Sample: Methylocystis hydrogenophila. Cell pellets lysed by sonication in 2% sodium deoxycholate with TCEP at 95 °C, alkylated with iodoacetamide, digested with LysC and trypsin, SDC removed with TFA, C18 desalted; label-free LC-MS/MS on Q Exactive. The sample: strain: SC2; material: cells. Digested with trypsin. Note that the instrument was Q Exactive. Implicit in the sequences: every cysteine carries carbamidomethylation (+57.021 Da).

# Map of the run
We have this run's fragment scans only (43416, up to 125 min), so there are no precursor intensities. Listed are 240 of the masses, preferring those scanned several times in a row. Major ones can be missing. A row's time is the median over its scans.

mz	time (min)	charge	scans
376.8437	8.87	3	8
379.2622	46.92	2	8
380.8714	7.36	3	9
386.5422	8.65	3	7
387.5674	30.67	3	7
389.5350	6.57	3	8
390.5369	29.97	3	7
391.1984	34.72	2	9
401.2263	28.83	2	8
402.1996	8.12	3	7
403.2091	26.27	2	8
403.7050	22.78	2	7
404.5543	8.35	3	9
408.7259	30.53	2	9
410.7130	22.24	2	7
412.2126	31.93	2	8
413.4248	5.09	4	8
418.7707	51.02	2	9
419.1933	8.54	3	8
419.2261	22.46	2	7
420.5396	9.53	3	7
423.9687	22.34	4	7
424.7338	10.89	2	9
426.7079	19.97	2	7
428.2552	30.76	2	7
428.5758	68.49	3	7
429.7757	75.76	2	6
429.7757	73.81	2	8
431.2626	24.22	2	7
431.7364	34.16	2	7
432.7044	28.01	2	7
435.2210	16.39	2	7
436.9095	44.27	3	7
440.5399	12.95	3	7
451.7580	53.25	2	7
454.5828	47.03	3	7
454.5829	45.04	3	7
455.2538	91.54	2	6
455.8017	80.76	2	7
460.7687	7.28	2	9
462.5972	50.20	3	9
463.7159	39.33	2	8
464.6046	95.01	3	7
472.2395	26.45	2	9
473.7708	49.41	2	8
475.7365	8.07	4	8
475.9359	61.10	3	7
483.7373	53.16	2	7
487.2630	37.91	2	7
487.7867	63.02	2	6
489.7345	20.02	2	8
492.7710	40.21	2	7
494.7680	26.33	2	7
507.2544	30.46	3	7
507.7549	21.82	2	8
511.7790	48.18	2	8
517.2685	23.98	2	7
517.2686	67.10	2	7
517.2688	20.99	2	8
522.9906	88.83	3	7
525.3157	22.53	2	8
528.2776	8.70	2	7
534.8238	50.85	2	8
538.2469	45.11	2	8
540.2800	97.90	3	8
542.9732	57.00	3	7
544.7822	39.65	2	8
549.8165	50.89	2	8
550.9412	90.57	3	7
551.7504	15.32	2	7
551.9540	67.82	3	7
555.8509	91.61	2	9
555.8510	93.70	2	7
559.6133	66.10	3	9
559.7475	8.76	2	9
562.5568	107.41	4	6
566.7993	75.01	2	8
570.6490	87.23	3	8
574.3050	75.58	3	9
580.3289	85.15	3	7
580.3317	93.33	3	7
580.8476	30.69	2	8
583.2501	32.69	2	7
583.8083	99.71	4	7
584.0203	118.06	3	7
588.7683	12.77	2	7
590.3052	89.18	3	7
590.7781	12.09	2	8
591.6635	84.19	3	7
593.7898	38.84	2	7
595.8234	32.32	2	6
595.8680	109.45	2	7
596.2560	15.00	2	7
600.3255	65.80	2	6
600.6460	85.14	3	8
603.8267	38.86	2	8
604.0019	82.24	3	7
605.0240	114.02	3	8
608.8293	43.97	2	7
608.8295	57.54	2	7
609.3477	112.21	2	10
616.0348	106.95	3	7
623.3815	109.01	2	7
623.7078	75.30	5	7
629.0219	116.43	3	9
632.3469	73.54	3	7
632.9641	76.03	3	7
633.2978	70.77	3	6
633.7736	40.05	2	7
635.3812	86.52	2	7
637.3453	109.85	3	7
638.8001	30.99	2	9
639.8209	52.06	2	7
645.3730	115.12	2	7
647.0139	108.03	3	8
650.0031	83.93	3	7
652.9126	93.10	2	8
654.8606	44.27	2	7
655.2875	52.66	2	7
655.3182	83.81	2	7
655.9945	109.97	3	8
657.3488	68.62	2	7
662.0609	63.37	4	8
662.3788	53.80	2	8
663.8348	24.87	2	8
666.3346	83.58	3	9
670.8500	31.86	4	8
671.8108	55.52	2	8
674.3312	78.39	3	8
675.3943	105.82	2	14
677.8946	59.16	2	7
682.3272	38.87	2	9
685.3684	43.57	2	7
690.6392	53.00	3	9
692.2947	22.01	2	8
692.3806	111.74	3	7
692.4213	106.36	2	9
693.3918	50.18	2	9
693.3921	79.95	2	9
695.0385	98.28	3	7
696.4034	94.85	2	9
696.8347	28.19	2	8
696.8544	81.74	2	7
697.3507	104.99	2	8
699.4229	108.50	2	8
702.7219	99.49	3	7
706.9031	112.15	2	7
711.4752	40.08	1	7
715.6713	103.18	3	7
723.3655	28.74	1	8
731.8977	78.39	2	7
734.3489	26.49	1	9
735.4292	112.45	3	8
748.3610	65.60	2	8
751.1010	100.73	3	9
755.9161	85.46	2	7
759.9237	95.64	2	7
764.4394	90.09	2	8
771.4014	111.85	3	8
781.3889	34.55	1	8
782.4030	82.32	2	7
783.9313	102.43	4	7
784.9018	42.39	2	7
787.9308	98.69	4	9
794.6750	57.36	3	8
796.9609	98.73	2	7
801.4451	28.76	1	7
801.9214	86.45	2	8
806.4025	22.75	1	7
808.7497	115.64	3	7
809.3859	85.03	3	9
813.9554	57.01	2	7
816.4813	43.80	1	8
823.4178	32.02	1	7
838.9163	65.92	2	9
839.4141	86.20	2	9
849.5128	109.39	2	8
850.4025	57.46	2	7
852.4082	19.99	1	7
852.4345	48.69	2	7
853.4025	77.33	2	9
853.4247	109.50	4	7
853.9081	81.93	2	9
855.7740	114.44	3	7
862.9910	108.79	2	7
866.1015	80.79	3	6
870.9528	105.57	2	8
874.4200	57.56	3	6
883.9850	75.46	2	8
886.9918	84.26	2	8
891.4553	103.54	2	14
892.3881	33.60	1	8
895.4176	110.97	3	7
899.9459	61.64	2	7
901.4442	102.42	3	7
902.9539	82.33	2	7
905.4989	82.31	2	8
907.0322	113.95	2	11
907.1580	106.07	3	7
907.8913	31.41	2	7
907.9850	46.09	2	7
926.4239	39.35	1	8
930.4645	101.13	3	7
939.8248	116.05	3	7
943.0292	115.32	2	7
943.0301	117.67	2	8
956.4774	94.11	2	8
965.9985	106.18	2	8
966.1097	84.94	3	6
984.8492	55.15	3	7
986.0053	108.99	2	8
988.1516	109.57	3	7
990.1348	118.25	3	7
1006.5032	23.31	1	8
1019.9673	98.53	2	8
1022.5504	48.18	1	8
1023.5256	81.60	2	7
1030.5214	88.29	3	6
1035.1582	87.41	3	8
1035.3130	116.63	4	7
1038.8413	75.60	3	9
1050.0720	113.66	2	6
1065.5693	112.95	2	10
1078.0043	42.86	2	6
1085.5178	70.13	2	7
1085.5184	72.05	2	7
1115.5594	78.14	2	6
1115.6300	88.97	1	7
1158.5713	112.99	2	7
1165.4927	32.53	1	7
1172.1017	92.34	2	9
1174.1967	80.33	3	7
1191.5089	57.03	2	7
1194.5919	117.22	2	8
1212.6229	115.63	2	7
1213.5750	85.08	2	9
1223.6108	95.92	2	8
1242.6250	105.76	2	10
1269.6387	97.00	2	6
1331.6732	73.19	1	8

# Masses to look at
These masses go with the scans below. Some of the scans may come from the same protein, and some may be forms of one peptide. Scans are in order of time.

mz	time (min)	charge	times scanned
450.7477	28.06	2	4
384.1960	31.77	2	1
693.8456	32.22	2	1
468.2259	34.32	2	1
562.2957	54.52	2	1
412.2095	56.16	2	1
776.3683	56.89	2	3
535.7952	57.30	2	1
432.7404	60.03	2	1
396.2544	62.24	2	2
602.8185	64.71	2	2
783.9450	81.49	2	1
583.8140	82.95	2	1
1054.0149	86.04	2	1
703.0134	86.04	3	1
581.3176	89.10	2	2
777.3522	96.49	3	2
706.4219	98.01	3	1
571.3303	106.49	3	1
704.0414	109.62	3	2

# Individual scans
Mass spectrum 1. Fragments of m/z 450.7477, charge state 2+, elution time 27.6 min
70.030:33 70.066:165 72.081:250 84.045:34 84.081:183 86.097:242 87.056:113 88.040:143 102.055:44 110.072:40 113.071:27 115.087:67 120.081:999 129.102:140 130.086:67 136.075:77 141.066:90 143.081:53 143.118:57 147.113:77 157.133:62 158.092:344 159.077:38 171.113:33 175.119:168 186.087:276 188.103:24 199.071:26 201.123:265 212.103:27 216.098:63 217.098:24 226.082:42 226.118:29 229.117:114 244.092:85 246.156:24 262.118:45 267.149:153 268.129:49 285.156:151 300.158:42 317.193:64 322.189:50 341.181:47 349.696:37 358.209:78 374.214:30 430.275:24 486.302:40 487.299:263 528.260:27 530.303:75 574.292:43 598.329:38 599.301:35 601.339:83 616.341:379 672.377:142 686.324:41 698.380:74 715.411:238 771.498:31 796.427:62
Assignments: 175.119 is y1 +R, 246.156 is y2 +A, 317.193 is y3 +A, 430.275 is y4 +I, 487.299 is y5 +G, 616.341 is y6 +E, 715.411 is y7 +V, 358.209 is y7 2+, 186.087 is b2 +NA, 285.156 is b3 +V, 598.329 is y6-H2O, 300.158 is y6-NH3 2+, 698.380 is y7-NH3, 349.696 is y7-NH3 2+, 267.149 is b3-H2O, 268.129 is b3-NH3, 87.056 is a1, 158.092 is a2, 115.087 is int(AA-CO), 143.081 is int(AA), 143.118 is int(AV-CO), 171.113 is int(AV), 201.123 is int(VE-CO), 229.117 is int(VE), 72.081 is imm. V, 84.045 is imm. E-H2O, 86.097 is imm. L/I, 102.055 is imm. E
Matches:
#1 NAVEGIAAR (prob. 0.99)

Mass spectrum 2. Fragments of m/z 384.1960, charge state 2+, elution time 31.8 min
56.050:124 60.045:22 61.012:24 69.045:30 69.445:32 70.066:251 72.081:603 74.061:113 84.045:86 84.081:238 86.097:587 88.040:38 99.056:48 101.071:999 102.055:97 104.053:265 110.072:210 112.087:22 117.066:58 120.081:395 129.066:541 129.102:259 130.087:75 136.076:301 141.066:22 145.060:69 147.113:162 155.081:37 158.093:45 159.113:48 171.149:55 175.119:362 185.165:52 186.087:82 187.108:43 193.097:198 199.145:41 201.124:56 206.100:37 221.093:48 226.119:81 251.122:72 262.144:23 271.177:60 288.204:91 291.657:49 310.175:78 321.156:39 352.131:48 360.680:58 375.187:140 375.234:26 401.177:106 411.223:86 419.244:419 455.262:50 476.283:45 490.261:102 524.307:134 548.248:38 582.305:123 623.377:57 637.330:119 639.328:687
Assignments: 175.119 is y1 +R, 288.204 is y2 +I, 419.244 is y3 +M, 582.305 is y4 +Y, 291.657 is y4 2+, 639.328 is y5 +G, 129.066 is b2 +GA, 186.087 is b3 +G, 271.177 is y2-NH3, 101.071 is a2, 158.093 is a3, 193.097 is int(GY-CO), 221.093 is int(GY), 352.131 is int(GYM), 86.097 is imm. L/I, 104.053 is imm. M, 112.087 is imm. R-NH3, 136.076 is imm. Y
Matches:
#1 GAGYMIR (prob. 0.98)

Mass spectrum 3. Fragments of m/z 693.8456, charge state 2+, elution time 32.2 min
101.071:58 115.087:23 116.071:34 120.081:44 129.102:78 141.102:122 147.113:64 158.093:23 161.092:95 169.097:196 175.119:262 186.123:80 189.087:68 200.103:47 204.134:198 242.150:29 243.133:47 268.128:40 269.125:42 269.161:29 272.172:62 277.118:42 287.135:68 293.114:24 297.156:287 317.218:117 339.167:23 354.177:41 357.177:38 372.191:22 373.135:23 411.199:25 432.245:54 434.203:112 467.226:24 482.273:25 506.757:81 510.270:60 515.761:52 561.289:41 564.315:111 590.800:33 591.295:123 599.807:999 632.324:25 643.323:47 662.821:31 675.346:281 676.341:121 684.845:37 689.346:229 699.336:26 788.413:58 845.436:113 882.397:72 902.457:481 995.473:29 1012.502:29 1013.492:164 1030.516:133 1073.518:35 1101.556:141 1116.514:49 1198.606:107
Assignments: 147.113 is y1 +K, 204.134 is y2 +G, 317.218 is y3 +I, 432.245 is y4 +D, 561.289 is y5 +E, 632.324 is y6 +A, 689.346 is y7 +G, 788.413 is y8 +V, 845.436 is y9 +G, 902.457 is y10 +G, 1030.516 is y11 +Q, 515.761 is y11 2+, 1101.556 is y12 +A, 1198.606 is y13 +P, 599.807 is y13 2+, 643.323 is y14 2+ +S, 189.087 is b2 +TS, 357.177 is b4 +PA, 129.102 is y1-H2O, 186.123 is y2-H2O, 1012.502 is y11-H2O, 1013.492 is y11-NH3, 506.757 is y11-H2O 2+, 590.800 is y13-H2O 2+, 591.295 is y13-NH3 2+, 268.128 is b3-H2O, 339.167 is b4-H2O, 467.226 is b5-H2O, 161.092 is a2, 684.845 is precursor-H2O 2+, 141.102 is int(PA-CO), 169.097 is int(PA), 200.103 is int(AQ), 297.156 is int(PAQ), 354.177 is int(PAQG), 373.135 is int(GAED), 411.199 is int(PAQGG), 510.270 is int(PAQGGV), 101.071 is imm. Q
Matches:
#1 TSPAQGGVGAEDIGK (prob. 0.99)

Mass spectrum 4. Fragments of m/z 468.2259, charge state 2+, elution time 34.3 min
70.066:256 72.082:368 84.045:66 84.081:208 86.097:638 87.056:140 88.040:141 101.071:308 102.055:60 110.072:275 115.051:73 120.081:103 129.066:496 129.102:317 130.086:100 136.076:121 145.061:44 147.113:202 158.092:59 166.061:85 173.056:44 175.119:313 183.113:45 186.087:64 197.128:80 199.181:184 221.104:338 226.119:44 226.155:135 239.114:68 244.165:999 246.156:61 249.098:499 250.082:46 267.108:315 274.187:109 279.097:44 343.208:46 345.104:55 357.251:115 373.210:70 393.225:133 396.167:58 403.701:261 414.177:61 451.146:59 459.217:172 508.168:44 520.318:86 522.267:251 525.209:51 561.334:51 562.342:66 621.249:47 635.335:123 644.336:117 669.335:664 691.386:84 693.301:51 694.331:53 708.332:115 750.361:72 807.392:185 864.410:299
Assignments: 147.113 is y1 +K, 244.165 is y2 +P, 357.251 is y3 +L, 520.318 is y4 +Y, 635.335 is y5 +D, 750.361 is y6 +D, 807.392 is y7 +G, 864.410 is y8 +G, 129.066 is b2 +AG, 186.087 is b3 +G, 129.102 is y1-H2O, 130.086 is y1-NH3, 226.155 is y2-H2O, 101.071 is a2, 158.092 is a3, 459.217 is precursor-H2O 2+, 345.104 is int(GGDD), 451.146 is int(GDDY), 70.066 is imm. P, 84.081 is imm. K-NH3, 86.097 is imm. L/I, 88.040 is imm. D, 136.076 is imm. Y
Matches:
#1 AGGDDYLPK (prob. 0.99)

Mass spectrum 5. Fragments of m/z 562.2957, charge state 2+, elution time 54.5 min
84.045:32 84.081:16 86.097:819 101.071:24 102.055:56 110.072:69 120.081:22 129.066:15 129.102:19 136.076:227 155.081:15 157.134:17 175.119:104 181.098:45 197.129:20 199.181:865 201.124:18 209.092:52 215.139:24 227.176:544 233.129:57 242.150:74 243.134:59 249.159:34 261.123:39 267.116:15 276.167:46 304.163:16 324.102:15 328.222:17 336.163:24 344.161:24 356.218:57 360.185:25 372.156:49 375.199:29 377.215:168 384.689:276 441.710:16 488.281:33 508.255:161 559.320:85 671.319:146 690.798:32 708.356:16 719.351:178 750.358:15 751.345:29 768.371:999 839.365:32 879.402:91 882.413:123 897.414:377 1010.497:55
Assignments: 175.119 is y1 +R, 276.167 is y2 +T, 377.215 is y3 +T, 508.255 is y4 +M, 671.319 is y5 +Y, 336.163 is y5 2+, 768.371 is y6 +P, 384.689 is y6 2+, 897.414 is y7 +E, 1010.497 is y8 +L, 227.176 is b2 +LL, 356.218 is b3 +E, 360.185 is y3-NH3, 750.358 is y6-H2O, 751.345 is y6-NH3, 879.402 is y7-H2O, 199.181 is a2, 328.222 is a3, 215.139 is int(LE-CO), 233.129 is int(PY-CO), 243.134 is int(LE), 261.123 is int(PY), 84.045 is imm. E-H2O, 86.097 is imm. L/I, 102.055 is imm. E, 136.076 is imm. Y
Matches:
#1 LLEPYMTTR (prob. 0.99)
Probable second peptide in the scan: GALYCALAER (2+, m/z 562.28): 129.066 is b2, 242.150 is b3, 304.163 is y2, 375.199 is y3, 488.281 is y4, 559.320 is y5, 719.351 is y6, 882.413 is y7

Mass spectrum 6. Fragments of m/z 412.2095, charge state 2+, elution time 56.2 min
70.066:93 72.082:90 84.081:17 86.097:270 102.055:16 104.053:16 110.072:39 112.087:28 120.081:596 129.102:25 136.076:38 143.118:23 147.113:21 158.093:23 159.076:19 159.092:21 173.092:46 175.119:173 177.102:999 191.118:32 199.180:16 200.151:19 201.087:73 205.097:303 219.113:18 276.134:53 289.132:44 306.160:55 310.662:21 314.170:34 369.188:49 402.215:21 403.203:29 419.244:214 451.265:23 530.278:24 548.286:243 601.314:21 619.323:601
Assignments: 175.119 is y1 +R, 306.160 is y2 +M, 419.244 is y3 +L, 548.286 is y4 +E, 619.323 is y5 +A, 205.097 is b2 +GF, 276.134 is b3 +A, 158.093 is y1-NH3, 289.132 is y2-NH3, 402.215 is y3-NH3, 530.278 is y4-H2O, 601.314 is y5-H2O, 177.102 is a2, 403.203 is precursor-H2O 2+, 173.092 is int(AE-CO), 191.118 is int(FA-CO), 201.087 is int(AE), 219.113 is int(FA), 314.170 is int(AEL), 86.097 is imm. L/I, 102.055 is imm. E, 104.053 is imm. M, 112.087 is imm. R-NH3, 120.081 is imm. F
Matches:
#1 GFAELMR (prob. 0.99)

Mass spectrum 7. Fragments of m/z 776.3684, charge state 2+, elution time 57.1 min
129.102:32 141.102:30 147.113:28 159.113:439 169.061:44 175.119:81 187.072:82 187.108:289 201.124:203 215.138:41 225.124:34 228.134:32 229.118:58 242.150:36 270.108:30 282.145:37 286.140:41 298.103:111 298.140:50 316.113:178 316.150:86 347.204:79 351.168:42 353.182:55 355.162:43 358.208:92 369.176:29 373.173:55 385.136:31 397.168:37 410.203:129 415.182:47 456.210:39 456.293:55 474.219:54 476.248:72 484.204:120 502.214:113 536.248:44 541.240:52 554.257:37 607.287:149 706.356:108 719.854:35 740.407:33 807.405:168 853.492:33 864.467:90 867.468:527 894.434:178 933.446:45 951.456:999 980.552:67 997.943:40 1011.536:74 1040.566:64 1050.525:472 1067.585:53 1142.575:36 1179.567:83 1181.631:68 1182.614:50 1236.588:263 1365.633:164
Assignments: 175.119 is y1 +R, 347.204 is y3 +TA, 476.248 is y4 +E, 607.287 is y5 +M, 706.356 is y6 +V, 807.405 is y7 +T, 894.434 is y8 +S, 951.456 is y9 +G, 1050.525 is y10 +V, 1179.567 is y11 +E, 1236.588 is y12 +G, 1365.633 is y13 +E, 187.108 is b2 +SV, 316.150 is b3 +E, 373.173 is b4 +G, 502.214 is b5 +E, 933.446 is y9-H2O, 298.140 is b3-H2O, 355.162 is b4-H2O, 484.204 is b5-H2O, 159.113 is a2, 474.219 is a5, 169.061 is int(EG-H2O), 187.072 is int(EG), 201.124 is int(TV), 229.118 is int(VE), 286.140 is int(VEG), 298.103 is int(EGE-H2O), 316.113 is int(EGE), 415.182 is int(VEGE)
Matches:
#1 SVEGEVGSTVMETAR (prob. 0.99)

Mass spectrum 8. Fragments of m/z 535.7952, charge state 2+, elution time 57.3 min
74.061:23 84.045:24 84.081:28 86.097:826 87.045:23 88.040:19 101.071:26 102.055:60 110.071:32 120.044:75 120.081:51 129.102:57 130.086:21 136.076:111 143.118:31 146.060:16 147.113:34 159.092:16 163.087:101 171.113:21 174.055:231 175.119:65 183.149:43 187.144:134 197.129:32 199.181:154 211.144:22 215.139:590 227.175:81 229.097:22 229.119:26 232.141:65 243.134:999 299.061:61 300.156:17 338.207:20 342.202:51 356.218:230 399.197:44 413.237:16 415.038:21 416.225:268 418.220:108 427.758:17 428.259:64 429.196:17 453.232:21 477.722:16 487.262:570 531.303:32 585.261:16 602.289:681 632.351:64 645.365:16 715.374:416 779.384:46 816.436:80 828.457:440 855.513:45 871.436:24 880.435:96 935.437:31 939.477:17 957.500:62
Assignments: 175.119 is y1 +R, 232.141 is y2 +G, 416.225 is y4 +PS, 487.262 is y5 +A, 602.289 is y6 +D, 715.374 is y7 +L, 828.457 is y8 +L, 957.500 is y9 +E, 243.134 is b2 +LE, 356.218 is b3 +L, 399.197 is y4-NH3, 585.261 is y6-NH3, 338.207 is b3-H2O, 215.139 is a2, 199.181 is int(LL-CO), 227.175 is int(LL), 229.119 is int(LD), 300.156 is int(LDA), 342.202 is int(LLD), 413.237 is int(LLDA), 84.045 is imm. E-H2O, 86.097 is imm. L/I, 88.040 is imm. D, 102.055 is imm. E
Matches:
#1 LELLDAPSGR (prob. 0.99)

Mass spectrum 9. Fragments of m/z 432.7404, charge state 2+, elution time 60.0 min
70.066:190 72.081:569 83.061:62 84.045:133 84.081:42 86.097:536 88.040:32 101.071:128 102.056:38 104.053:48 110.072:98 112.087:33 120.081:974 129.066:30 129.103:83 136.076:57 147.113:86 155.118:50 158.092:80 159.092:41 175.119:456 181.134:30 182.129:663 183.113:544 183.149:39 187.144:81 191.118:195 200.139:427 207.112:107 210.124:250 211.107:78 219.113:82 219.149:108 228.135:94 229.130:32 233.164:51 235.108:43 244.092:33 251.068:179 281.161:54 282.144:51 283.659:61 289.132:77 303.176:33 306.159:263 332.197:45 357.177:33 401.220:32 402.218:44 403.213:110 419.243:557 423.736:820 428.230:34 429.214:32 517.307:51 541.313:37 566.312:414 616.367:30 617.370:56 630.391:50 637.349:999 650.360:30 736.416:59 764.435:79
Assignments: 175.119 is y1 +R, 306.159 is y2 +M, 419.243 is y3 +L, 566.312 is y4 +F, 283.659 is y4 2+, 637.349 is y5 +A, 736.416 is y6 +V, 228.135 is b2 +QV, 158.092 is y1-NH3, 289.132 is y2-NH3, 402.218 is y3-NH3, 210.124 is b2-H2O, 211.107 is b2-NH3, 281.161 is b3-H2O, 282.144 is b3-NH3, 428.230 is b4-H2O, 429.214 is b4-NH3, 541.313 is b5-H2O, 101.071 is a1, 200.139 is a2, 423.736 is precursor-H2O 2+, 191.118 is int(AF-CO), 219.113 is int(AF), 332.197 is int(AFL), 72.081 is imm. V, 84.045 is imm. Q-NH3, 86.097 is imm. L/I, 104.053 is imm. M, 112.087 is imm. R-NH3, 120.081 is imm. F
Matches:
#1 QVAFLMR (prob. 0.99)

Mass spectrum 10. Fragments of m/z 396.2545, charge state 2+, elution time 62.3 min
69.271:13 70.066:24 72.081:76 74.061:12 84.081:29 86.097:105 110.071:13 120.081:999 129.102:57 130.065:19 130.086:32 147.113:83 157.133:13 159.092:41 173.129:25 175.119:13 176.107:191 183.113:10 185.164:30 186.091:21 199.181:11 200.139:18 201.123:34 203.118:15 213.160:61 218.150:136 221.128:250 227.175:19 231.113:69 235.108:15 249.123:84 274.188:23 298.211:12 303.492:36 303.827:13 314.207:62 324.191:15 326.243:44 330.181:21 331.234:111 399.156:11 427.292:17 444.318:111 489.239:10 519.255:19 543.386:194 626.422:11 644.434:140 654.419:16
Assignments: 147.113 is y1 +K, 218.150 is y2 +A, 331.234 is y3 +L, 444.318 is y4 +L, 543.386 is y5 +V, 644.434 is y6 +T, 249.123 is b2 +FT, 129.102 is y1-H2O, 130.086 is y1-NH3, 200.139 is y2-H2O, 201.123 is y2-NH3, 314.207 is y3-NH3, 427.292 is y4-NH3, 626.422 is y6-H2O, 231.113 is b2-H2O, 330.181 is b3-H2O, 221.128 is a2, 185.164 is int(VL-CO), 199.181 is int(LL-CO), 213.160 is int(VL), 227.175 is int(LL), 298.211 is int(LLA), 326.243 is int(VLL), 72.081 is imm. V, 74.061 is imm. T, 84.081 is imm. K-NH3, 86.097 is imm. L/I, 120.081 is imm. F
Matches:
#1 FTVLLAK (prob. 0.99)

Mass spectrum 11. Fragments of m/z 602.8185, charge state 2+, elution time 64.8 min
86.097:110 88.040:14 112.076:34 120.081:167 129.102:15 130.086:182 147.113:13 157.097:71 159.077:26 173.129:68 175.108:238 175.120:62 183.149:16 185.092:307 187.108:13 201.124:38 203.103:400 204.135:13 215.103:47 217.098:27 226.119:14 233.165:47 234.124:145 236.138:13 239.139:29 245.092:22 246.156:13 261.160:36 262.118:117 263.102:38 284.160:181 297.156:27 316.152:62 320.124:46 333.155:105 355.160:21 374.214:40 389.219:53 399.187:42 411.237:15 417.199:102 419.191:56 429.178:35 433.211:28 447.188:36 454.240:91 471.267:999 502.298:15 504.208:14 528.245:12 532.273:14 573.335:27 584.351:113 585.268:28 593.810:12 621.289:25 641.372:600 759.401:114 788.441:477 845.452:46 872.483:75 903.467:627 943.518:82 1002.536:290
Assignments: 147.113 is y1 +K, 204.135 is y2 +G, 389.219 is y4 +GQ, 502.298 is y5 +L, 573.335 is y6 +A, 759.401 is y8 +GE, 872.483 is y9 +L, 943.518 is y10 +A, 262.118 is b2 +NF, 333.155 is b3 +A, 129.102 is y1-H2O, 130.086 is y1-NH3, 187.108 is y2-NH3, 245.092 is b2-NH3, 234.124 is a2, 593.810 is precursor-H2O 2+, 86.097 is imm. L/I, 120.081 is imm. F
Matches:
#1 NFALGEALGQGK (prob. 0.99)

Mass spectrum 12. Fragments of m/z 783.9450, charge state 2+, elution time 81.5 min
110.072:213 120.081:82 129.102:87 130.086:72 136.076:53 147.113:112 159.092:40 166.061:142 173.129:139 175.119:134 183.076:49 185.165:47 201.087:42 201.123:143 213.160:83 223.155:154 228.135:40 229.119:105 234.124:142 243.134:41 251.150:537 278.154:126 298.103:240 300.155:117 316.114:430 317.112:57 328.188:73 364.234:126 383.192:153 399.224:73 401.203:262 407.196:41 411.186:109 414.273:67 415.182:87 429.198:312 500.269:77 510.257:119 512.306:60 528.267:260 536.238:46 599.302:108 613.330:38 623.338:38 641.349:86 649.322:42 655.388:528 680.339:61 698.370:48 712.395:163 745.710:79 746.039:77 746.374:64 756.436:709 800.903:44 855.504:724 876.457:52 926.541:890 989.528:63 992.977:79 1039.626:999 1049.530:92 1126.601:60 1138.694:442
Assignments: 175.119 is y1 +R, 655.388 is y6, 756.436 is y7 +T, 855.504 is y8 +V, 926.541 is y9 +A, 1039.626 is y10 +L, 1138.694 is y11 +V, 201.087 is b2 +EA, 316.114 is b3 +D, 429.198 is b4 +I, 528.267 is b5 +V, 641.349 is b6 +L, 183.076 is b2-H2O, 298.103 is b3-H2O, 411.186 is b4-H2O, 510.257 is b5-H2O, 623.338 is b6-H2O, 401.203 is a4, 500.269 is a5, 173.129 is int(VT-CO), 185.165 is int(IV-CO), 201.123 is int(VT), 213.160 is int(IV), 229.119 is int(DI), 300.155 is int(ADI), 328.188 is int(DIV), 399.224 is int(ADIV)
Matches:
#1 EADIVLAVTPAQAIR (prob. 0.99)

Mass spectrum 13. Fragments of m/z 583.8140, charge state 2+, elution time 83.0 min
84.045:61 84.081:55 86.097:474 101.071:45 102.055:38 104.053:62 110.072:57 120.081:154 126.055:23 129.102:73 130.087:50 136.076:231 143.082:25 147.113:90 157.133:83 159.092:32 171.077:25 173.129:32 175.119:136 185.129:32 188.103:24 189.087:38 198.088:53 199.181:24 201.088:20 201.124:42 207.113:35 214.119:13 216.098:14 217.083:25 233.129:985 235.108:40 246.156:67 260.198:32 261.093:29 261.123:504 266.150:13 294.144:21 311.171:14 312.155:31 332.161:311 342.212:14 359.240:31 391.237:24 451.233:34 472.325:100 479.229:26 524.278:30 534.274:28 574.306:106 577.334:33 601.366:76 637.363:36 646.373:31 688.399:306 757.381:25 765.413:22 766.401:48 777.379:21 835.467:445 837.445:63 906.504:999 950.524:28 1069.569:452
Assignments: 175.119 is y1 +R, 246.156 is y2 +A, 359.240 is y3 +L, 472.325 is y4 +L, 601.366 is y5 +E, 688.399 is y6 +S, 835.467 is y7 +F, 906.504 is y8 +A, 1069.569 is y9 +Y, 261.123 is b2 +PY, 332.161 is b3 +A, 479.229 is b4 +F, 342.212 is y3-NH3, 233.129 is a2, 451.233 is a4, 157.133 is int(LA-CO), 185.129 is int(LA), 189.087 is int(SE-CO), 207.113 is int(YA-CO), 217.083 is int(SE), 235.108 is int(YA), 84.045 is imm. E-H2O, 86.097 is imm. L/I, 102.055 is imm. E, 120.081 is imm. F, 136.076 is imm. Y
Matches:
#1 PYAFSELLAR (prob. 0.99)

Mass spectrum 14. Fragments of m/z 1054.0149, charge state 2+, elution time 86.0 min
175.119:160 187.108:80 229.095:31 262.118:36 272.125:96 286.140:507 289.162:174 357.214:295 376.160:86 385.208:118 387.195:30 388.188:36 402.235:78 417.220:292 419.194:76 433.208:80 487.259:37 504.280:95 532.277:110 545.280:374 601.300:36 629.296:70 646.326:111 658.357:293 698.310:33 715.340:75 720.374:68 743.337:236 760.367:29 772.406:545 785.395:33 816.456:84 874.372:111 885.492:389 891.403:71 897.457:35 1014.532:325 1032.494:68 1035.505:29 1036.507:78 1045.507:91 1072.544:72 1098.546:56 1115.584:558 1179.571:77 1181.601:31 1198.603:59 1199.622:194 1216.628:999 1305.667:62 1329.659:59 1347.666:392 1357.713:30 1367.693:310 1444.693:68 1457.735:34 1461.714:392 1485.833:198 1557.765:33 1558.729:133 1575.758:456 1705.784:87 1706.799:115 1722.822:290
Assignments: 175.119 is y1 +R, 289.162 is y2 +N, 417.220 is y3 +Q, 545.280 is y4 +Q, 658.357 is y5 +L, 772.406 is y6 +N, 885.492 is y7 +L, 1014.532 is y8 +E, 1115.584 is y9 +T, 1216.628 is y10 +T, 1347.666 is y11 +M, 1461.714 is y12 +N, 1575.758 is y13 +N, 1722.822 is y14 +F, 286.140 is b3 +LGD, 385.208 is b4 +V, 532.277 is b5 +F, 646.326 is b6 +N, 760.367 is b7 +N, 891.403 is b8 +M, 1098.546 is y9-NH3, 1329.659 is y11-H2O, 1444.693 is y12-NH3, 1558.729 is y13-NH3, 1705.784 is y14-NH3, 629.296 is b6-NH3, 743.337 is b7-NH3, 874.372 is b8-NH3, 357.214 is a4, 504.280 is a5, 1045.507 is precursor-NH3 2+, 229.095 is int(NN), 262.118 is int(FN), 272.125 is int(GDV), 376.160 is int(FNN), 419.194 is int(GDVF), 1706.799 is y14-NH3 iso1
Matches:
#1 LGDVFNNMTTELNLQQNR (prob. 0.99)

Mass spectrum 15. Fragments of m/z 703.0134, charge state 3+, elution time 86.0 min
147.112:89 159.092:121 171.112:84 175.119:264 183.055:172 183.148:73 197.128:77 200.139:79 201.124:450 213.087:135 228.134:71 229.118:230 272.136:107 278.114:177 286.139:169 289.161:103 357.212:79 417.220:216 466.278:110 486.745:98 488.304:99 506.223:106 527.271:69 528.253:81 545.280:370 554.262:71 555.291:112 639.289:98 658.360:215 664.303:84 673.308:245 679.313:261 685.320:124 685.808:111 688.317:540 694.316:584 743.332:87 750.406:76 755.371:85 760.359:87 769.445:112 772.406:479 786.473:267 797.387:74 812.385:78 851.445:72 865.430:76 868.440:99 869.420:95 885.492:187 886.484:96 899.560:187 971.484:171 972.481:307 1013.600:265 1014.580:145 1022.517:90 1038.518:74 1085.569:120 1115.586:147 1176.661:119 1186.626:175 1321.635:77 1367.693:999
The same neutral mass as scan 14, at another charge and at about the same time. Recurring here: scan 14's y1, y2, y3, y4, y5, y6, y7 and y9.
Assignments: 175.119 is y1 +R, 289.161 is y2 +N, 417.220 is y3 +Q, 545.280 is y4 +Q, 658.360 is y5 +L, 772.406 is y6 +N, 885.492 is y7 +L, 1115.586 is y9 +TE, 171.112 is b2 +LG, 286.139 is b3 +D, 760.359 is b7, 272.136 is y2-NH3, 527.271 is y4-H2O, 528.253 is y4-NH3, 755.371 is y6-NH3, 743.332 is b7-NH3
Matches:
#1 LGDVFNNMTTELNLQQNR (prob. 0.99)
Probable second peptide in the scan: DLYNIQAVEVLK (2+, m/z 702.89): 147.112 is y1, 229.118 is b2, 488.304 is y4, 506.223 is b4, 786.473 is y7, 899.560 is y8, 1013.600 is y9, 1176.661 is y10

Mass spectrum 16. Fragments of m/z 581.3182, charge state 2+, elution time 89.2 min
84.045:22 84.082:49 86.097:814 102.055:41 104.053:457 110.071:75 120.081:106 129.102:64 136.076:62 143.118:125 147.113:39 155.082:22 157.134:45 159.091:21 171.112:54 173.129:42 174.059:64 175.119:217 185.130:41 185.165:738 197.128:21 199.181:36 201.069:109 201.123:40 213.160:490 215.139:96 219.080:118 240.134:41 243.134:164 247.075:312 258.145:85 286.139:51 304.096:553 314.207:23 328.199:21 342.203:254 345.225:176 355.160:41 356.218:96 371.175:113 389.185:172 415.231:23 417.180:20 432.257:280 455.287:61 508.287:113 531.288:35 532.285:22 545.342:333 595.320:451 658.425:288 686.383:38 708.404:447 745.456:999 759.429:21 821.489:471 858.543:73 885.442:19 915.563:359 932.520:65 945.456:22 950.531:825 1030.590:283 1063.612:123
Assignments: 175.119 is y1 +R, 345.225 is y3 +GL, 432.257 is y4 +S, 545.342 is y5 +I, 658.425 is y6 +L, 745.456 is y7 +S, 858.543 is y8 +L, 915.563 is y9 +G, 1030.590 is y10 +D, 247.075 is b2 +MD, 304.096 is b3 +G, 417.180 is b4 +L, 328.199 is y3-NH3, 415.231 is y4-NH3, 219.080 is a2, 389.185 is a4, 143.118 is int(GL-CO), 171.112 is int(GL), 173.129 is int(LS-CO), 201.123 is int(LS), 240.134 is int(GLS-H2O), 258.145 is int(GLS), 286.139 is int(DGL), 314.207 is int(LSL), 86.097 is imm. L/I, 104.053 is imm. M
Matches:
#1 MDGLSLISGLR (prob. 0.99)

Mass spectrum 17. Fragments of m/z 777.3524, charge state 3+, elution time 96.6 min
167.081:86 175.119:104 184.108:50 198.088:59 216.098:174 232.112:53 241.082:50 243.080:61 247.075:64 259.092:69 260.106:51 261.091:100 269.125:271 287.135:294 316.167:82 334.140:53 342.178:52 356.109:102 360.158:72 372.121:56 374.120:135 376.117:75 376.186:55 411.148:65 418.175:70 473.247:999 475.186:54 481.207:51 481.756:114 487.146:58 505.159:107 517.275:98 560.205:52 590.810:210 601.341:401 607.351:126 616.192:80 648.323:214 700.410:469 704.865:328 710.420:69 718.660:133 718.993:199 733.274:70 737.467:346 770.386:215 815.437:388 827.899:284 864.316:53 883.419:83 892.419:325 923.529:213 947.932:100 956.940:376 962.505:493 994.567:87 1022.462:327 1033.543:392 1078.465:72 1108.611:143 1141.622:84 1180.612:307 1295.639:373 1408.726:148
Assignments: 175.119 is y1 +R, 473.247 is y4 +PNS, 601.341 is y5 +K, 700.410 is y6 +V, 815.437 is y7 +D, 962.505 is y8 +F, 481.756 is y8 2+, 1033.543 is y9 +A, 517.275 is y9 2+, 1180.612 is y10 +F, 590.810 is y10 2+, 1295.639 is y11 +D, 648.323 is y11 2+, 1408.726 is y12 +L, 704.865 is y12 2+, 770.386 is y13 2+ +M, 827.899 is y14 2+ +D, 892.419 is y15 2+ +E, 956.940 is y16 2+ +E, 1022.462 is y17 2+ +M, 287.135 is b3 +ASQ, 418.175 is b4 +M, 1078.465 is b19 2+, 883.419 is y15-H2O 2+, 947.932 is y16-H2O 2+, 269.125 is b3-H2O, 198.088 is int(SQ-H2O), 216.098 is int(SQ), 232.112 is int(QM-CO), 241.082 is int(EE-H2O), 243.080 is int(ME-H2O), 247.075 is int(DM), 259.092 is int(EE), 260.106 is int(QM), 261.091 is int(ME), 334.140 is int(DFA), 356.109 is int(EED-H2O), 360.158 is int(DML), 374.120 is int(EED), 376.117 is int(EDM), 376.186 is int(LDF), 475.186 is int(DMLD), 481.207 is int(DFAF), 505.159 is int(MEED)
Matches:
#1 ASQMEEDMLDFAFDVKPNSR (prob. 0.99)

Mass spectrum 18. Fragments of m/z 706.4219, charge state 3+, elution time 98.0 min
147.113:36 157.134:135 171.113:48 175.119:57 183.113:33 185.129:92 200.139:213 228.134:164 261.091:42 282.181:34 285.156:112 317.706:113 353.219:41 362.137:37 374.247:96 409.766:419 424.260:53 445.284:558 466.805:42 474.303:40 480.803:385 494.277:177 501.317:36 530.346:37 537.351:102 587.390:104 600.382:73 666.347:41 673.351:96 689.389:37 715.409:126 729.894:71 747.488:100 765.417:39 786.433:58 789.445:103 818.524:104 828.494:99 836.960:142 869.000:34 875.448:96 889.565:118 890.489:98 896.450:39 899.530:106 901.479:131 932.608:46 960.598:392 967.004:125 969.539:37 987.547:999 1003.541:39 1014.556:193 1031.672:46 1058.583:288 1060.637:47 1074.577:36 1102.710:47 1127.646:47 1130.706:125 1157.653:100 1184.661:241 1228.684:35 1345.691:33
Assignments: 175.119 is y1 +R, 474.303 is y4 +SVL, 587.390 is y5 +I, 789.445 is y7 +SD, 890.489 is y8 +T, 987.547 is y9 +P, 494.277 is y9 2+, 1058.583 is y10 +A, 1157.653 is y11 +V, 1228.684 is y12 +A, 537.351 is b5, 317.706 is b6 2+ +P, 747.488 is b7 +L, 374.247 is b7 2+, 818.524 is b8 +A, 409.766 is b8 2+, 889.565 is b9 +A, 445.284 is b9 2+, 960.598 is b10 +A, 480.803 is b10 2+, 1130.706 is b12 +VA, 969.539 is y9-H2O, 932.608 is a10, 1102.710 is a12, 157.134 is int(LA-CO), 171.113 is int(GL), 185.129 is int(LA), 282.181 is int(PLA), 353.219 is int(PLAA)
Matches:
#1 RLPGLPLAAAVAPTSDISVLR (prob. 0.99)

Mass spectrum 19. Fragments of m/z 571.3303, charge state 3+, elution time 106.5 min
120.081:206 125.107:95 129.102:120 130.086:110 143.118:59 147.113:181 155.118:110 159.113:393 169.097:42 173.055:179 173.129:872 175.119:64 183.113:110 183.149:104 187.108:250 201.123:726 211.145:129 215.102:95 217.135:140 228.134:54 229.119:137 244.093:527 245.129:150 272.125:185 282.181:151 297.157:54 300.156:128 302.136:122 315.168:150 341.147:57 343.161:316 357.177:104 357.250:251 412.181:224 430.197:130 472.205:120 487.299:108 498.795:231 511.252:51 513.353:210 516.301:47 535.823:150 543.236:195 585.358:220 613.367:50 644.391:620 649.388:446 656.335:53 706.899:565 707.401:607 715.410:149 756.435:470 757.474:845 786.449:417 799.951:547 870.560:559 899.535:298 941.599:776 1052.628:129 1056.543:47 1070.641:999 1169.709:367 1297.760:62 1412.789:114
Assignments: 147.113 is y1 +K, 357.250 is y3 +PL, 513.353 is y4 +R, 644.391 is y5 +M, 757.474 is y6 +L, 870.560 is y7 +L, 941.599 is y8 +A, 1169.709 is y10 +ID, 585.358 is y10 2+, 1297.760 is y12 +GA, 649.388 is y12 2+, 1412.789 is y13 +D, 706.899 is y13 2+, 756.435 is y14 2+ +V, 799.951 is y15 2+ +S, 201.123 is b2 +LS, 129.102 is y1-H2O, 130.086 is y1-NH3, 183.113 is b2-H2O, 282.181 is b3-H2O, 173.129 is a2, 159.113 is int(SV-CO), 169.097 is int(SV-H2O), 173.055 is int(DG), 183.149 is int(PL-CO), 187.108 is int(SV), 211.145 is int(PL), 215.102 is int(VD), 229.119 is int(ID), 244.093 is int(DGA), 272.125 is int(VDG), 300.156 is int(AID), 302.136 is int(SVD), 343.161 is int(VDGA), 357.177 is int(DGAI), 707.401 is y13 2+ iso1
Matches:
#1 LSVDGAIDALLMRPLK (prob. 0.99)

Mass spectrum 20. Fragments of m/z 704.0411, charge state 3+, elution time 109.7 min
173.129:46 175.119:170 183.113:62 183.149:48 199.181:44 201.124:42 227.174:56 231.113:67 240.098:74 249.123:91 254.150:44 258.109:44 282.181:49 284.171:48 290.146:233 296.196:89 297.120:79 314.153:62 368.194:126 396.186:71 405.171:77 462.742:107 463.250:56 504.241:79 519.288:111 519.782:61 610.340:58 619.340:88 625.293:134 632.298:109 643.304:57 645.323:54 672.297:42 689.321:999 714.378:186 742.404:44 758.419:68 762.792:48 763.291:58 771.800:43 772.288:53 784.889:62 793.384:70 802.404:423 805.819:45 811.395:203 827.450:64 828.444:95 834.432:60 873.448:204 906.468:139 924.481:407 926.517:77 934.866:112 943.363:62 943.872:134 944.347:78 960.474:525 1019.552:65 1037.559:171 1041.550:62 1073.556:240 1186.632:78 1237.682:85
Assignments: 175.119 is y1 +R, 290.146 is y2 +D, 405.171 is y3 +D, 504.241 is y4 +V, 632.298 is y5 +Q, 689.321 is y6 +G, 802.404 is y7 +L, 873.448 is y8 +A, 960.474 is y9 +S, 1073.556 is y10 +L, 1186.632 is y11 +I, 258.109 is b2 +EQ, 643.304 is b6, 811.395 is b8 +PA, 924.481 is b9 +L, 1037.559 is b10 +I, 1237.682 is b12 +LS, 672.297 is y6-NH3, 240.098 is b2-H2O, 297.120 is b3-H2O, 396.186 is b4-H2O, 625.293 is b6-H2O, 793.384 is b8-H2O, 906.468 is b9-H2O, 1019.552 is b10-H2O, 173.129 is int(LS-CO), 183.113 is int(LS-H2O), 199.181 is int(LI-CO), 201.124 is int(LS), 227.174 is int(LI), 282.181 is int(PAL)
Matches:
#1 EQGVQTPALILSALGQVDDR (prob. 0.99)

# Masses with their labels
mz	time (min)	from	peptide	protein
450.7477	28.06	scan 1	NAVEGIAAR	histidine kinase (A0ABX6ED63)
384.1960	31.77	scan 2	GAGYMIR	Response regulator transcription factor (A0ABX6EF09)
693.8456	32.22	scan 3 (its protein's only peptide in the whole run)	TSPAQGGVGAEDIGK	Copper resistance protein CopC (A0ABX6ER92) (rests on one peptide)
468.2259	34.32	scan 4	AGGDDYLPK	Response regulator transcription factor (A0ABX6EF09)
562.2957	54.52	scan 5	LLEPYMTTR	histidine kinase (A0ABX6ED63)
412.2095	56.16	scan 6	GFAELMR	gpsA
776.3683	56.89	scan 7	SVEGEVGSTVMETAR	2Fe-2S iron-sulfur cluster binding domain-containing protein (A0A3G8M9N4)
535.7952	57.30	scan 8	LELLDAPSGR	histidine kinase (A0ABX6ED63)
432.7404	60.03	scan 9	QVAFLMR	histidine kinase (A0ABX6ED63)
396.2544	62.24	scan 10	FTVLLAK	Anti-sigma factor NepR domain-containing protein (A0A3G8M7S8)
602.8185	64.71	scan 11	NFALGEALGQGK	gpsA
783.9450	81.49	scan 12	EADIVLAVTPAQAIR	gpsA
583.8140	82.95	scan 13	PYAFSELLAR	Response regulator transcription factor (A0ABX6EF09)
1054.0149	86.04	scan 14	LGDVFNNMTTELNLQQNR	histidine kinase (A0ABX6ED63)
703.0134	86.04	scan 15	LGDVFNNMTTELNLQQNR	histidine kinase (A0ABX6ED63)
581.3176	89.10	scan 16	MDGLSLISGLR	Response regulator transcription factor (A0ABX6EF09)
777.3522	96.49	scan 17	ASQMEEDMLDFAFDVKPNSR	2Fe-2S iron-sulfur cluster binding domain-containing protein (A0A3G8M9N4)
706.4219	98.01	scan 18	RLPGLPLAAAVAPTSDISVLR	gpsA
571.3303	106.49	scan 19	LSVDGAIDALLMRPLK	gpsA
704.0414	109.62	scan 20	EQGVQTPALILSALGQVDDR	Response regulator transcription factor (A0ABX6EF09)

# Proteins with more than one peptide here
- Scans 1, 5, 8, 9, 14 and 15: 5 peptides of histidine kinase (F7D13_00670, A0ABX6ED63, Methylocystis rosea). These scans cover residues 358-375, 590-596, 632-640, 681-689 and 711-720 of its 762 residues.
- Scans 2, 4, 13, 16 and 20: 5 peptides of Response regulator transcription factor (F7D13_03820, A0ABX6EF09, Methylocystis rosea). These scans cover residues 57-87, 93-111 and 217-223 of its 227 residues.
- Scans 6, 11, 12, 18 and 19: 5 peptides of Glycerol-3-phosphate dehydrogenase [NAD(P)+] (gpsA, A0A3G8M3C1, Methylocystis rosea). These scans cover residues 51-86, 217-223, 255-266 and 311-326 of its 329 residues.
- Scans 7 and 17: 2 peptides of 2Fe-2S iron-sulfur cluster binding domain-containing protein (EHO51_13585, A0A3G8M9N4, Methylocystis rosea). These scans cover residues 12-26 and 61-80 of its 103 residues.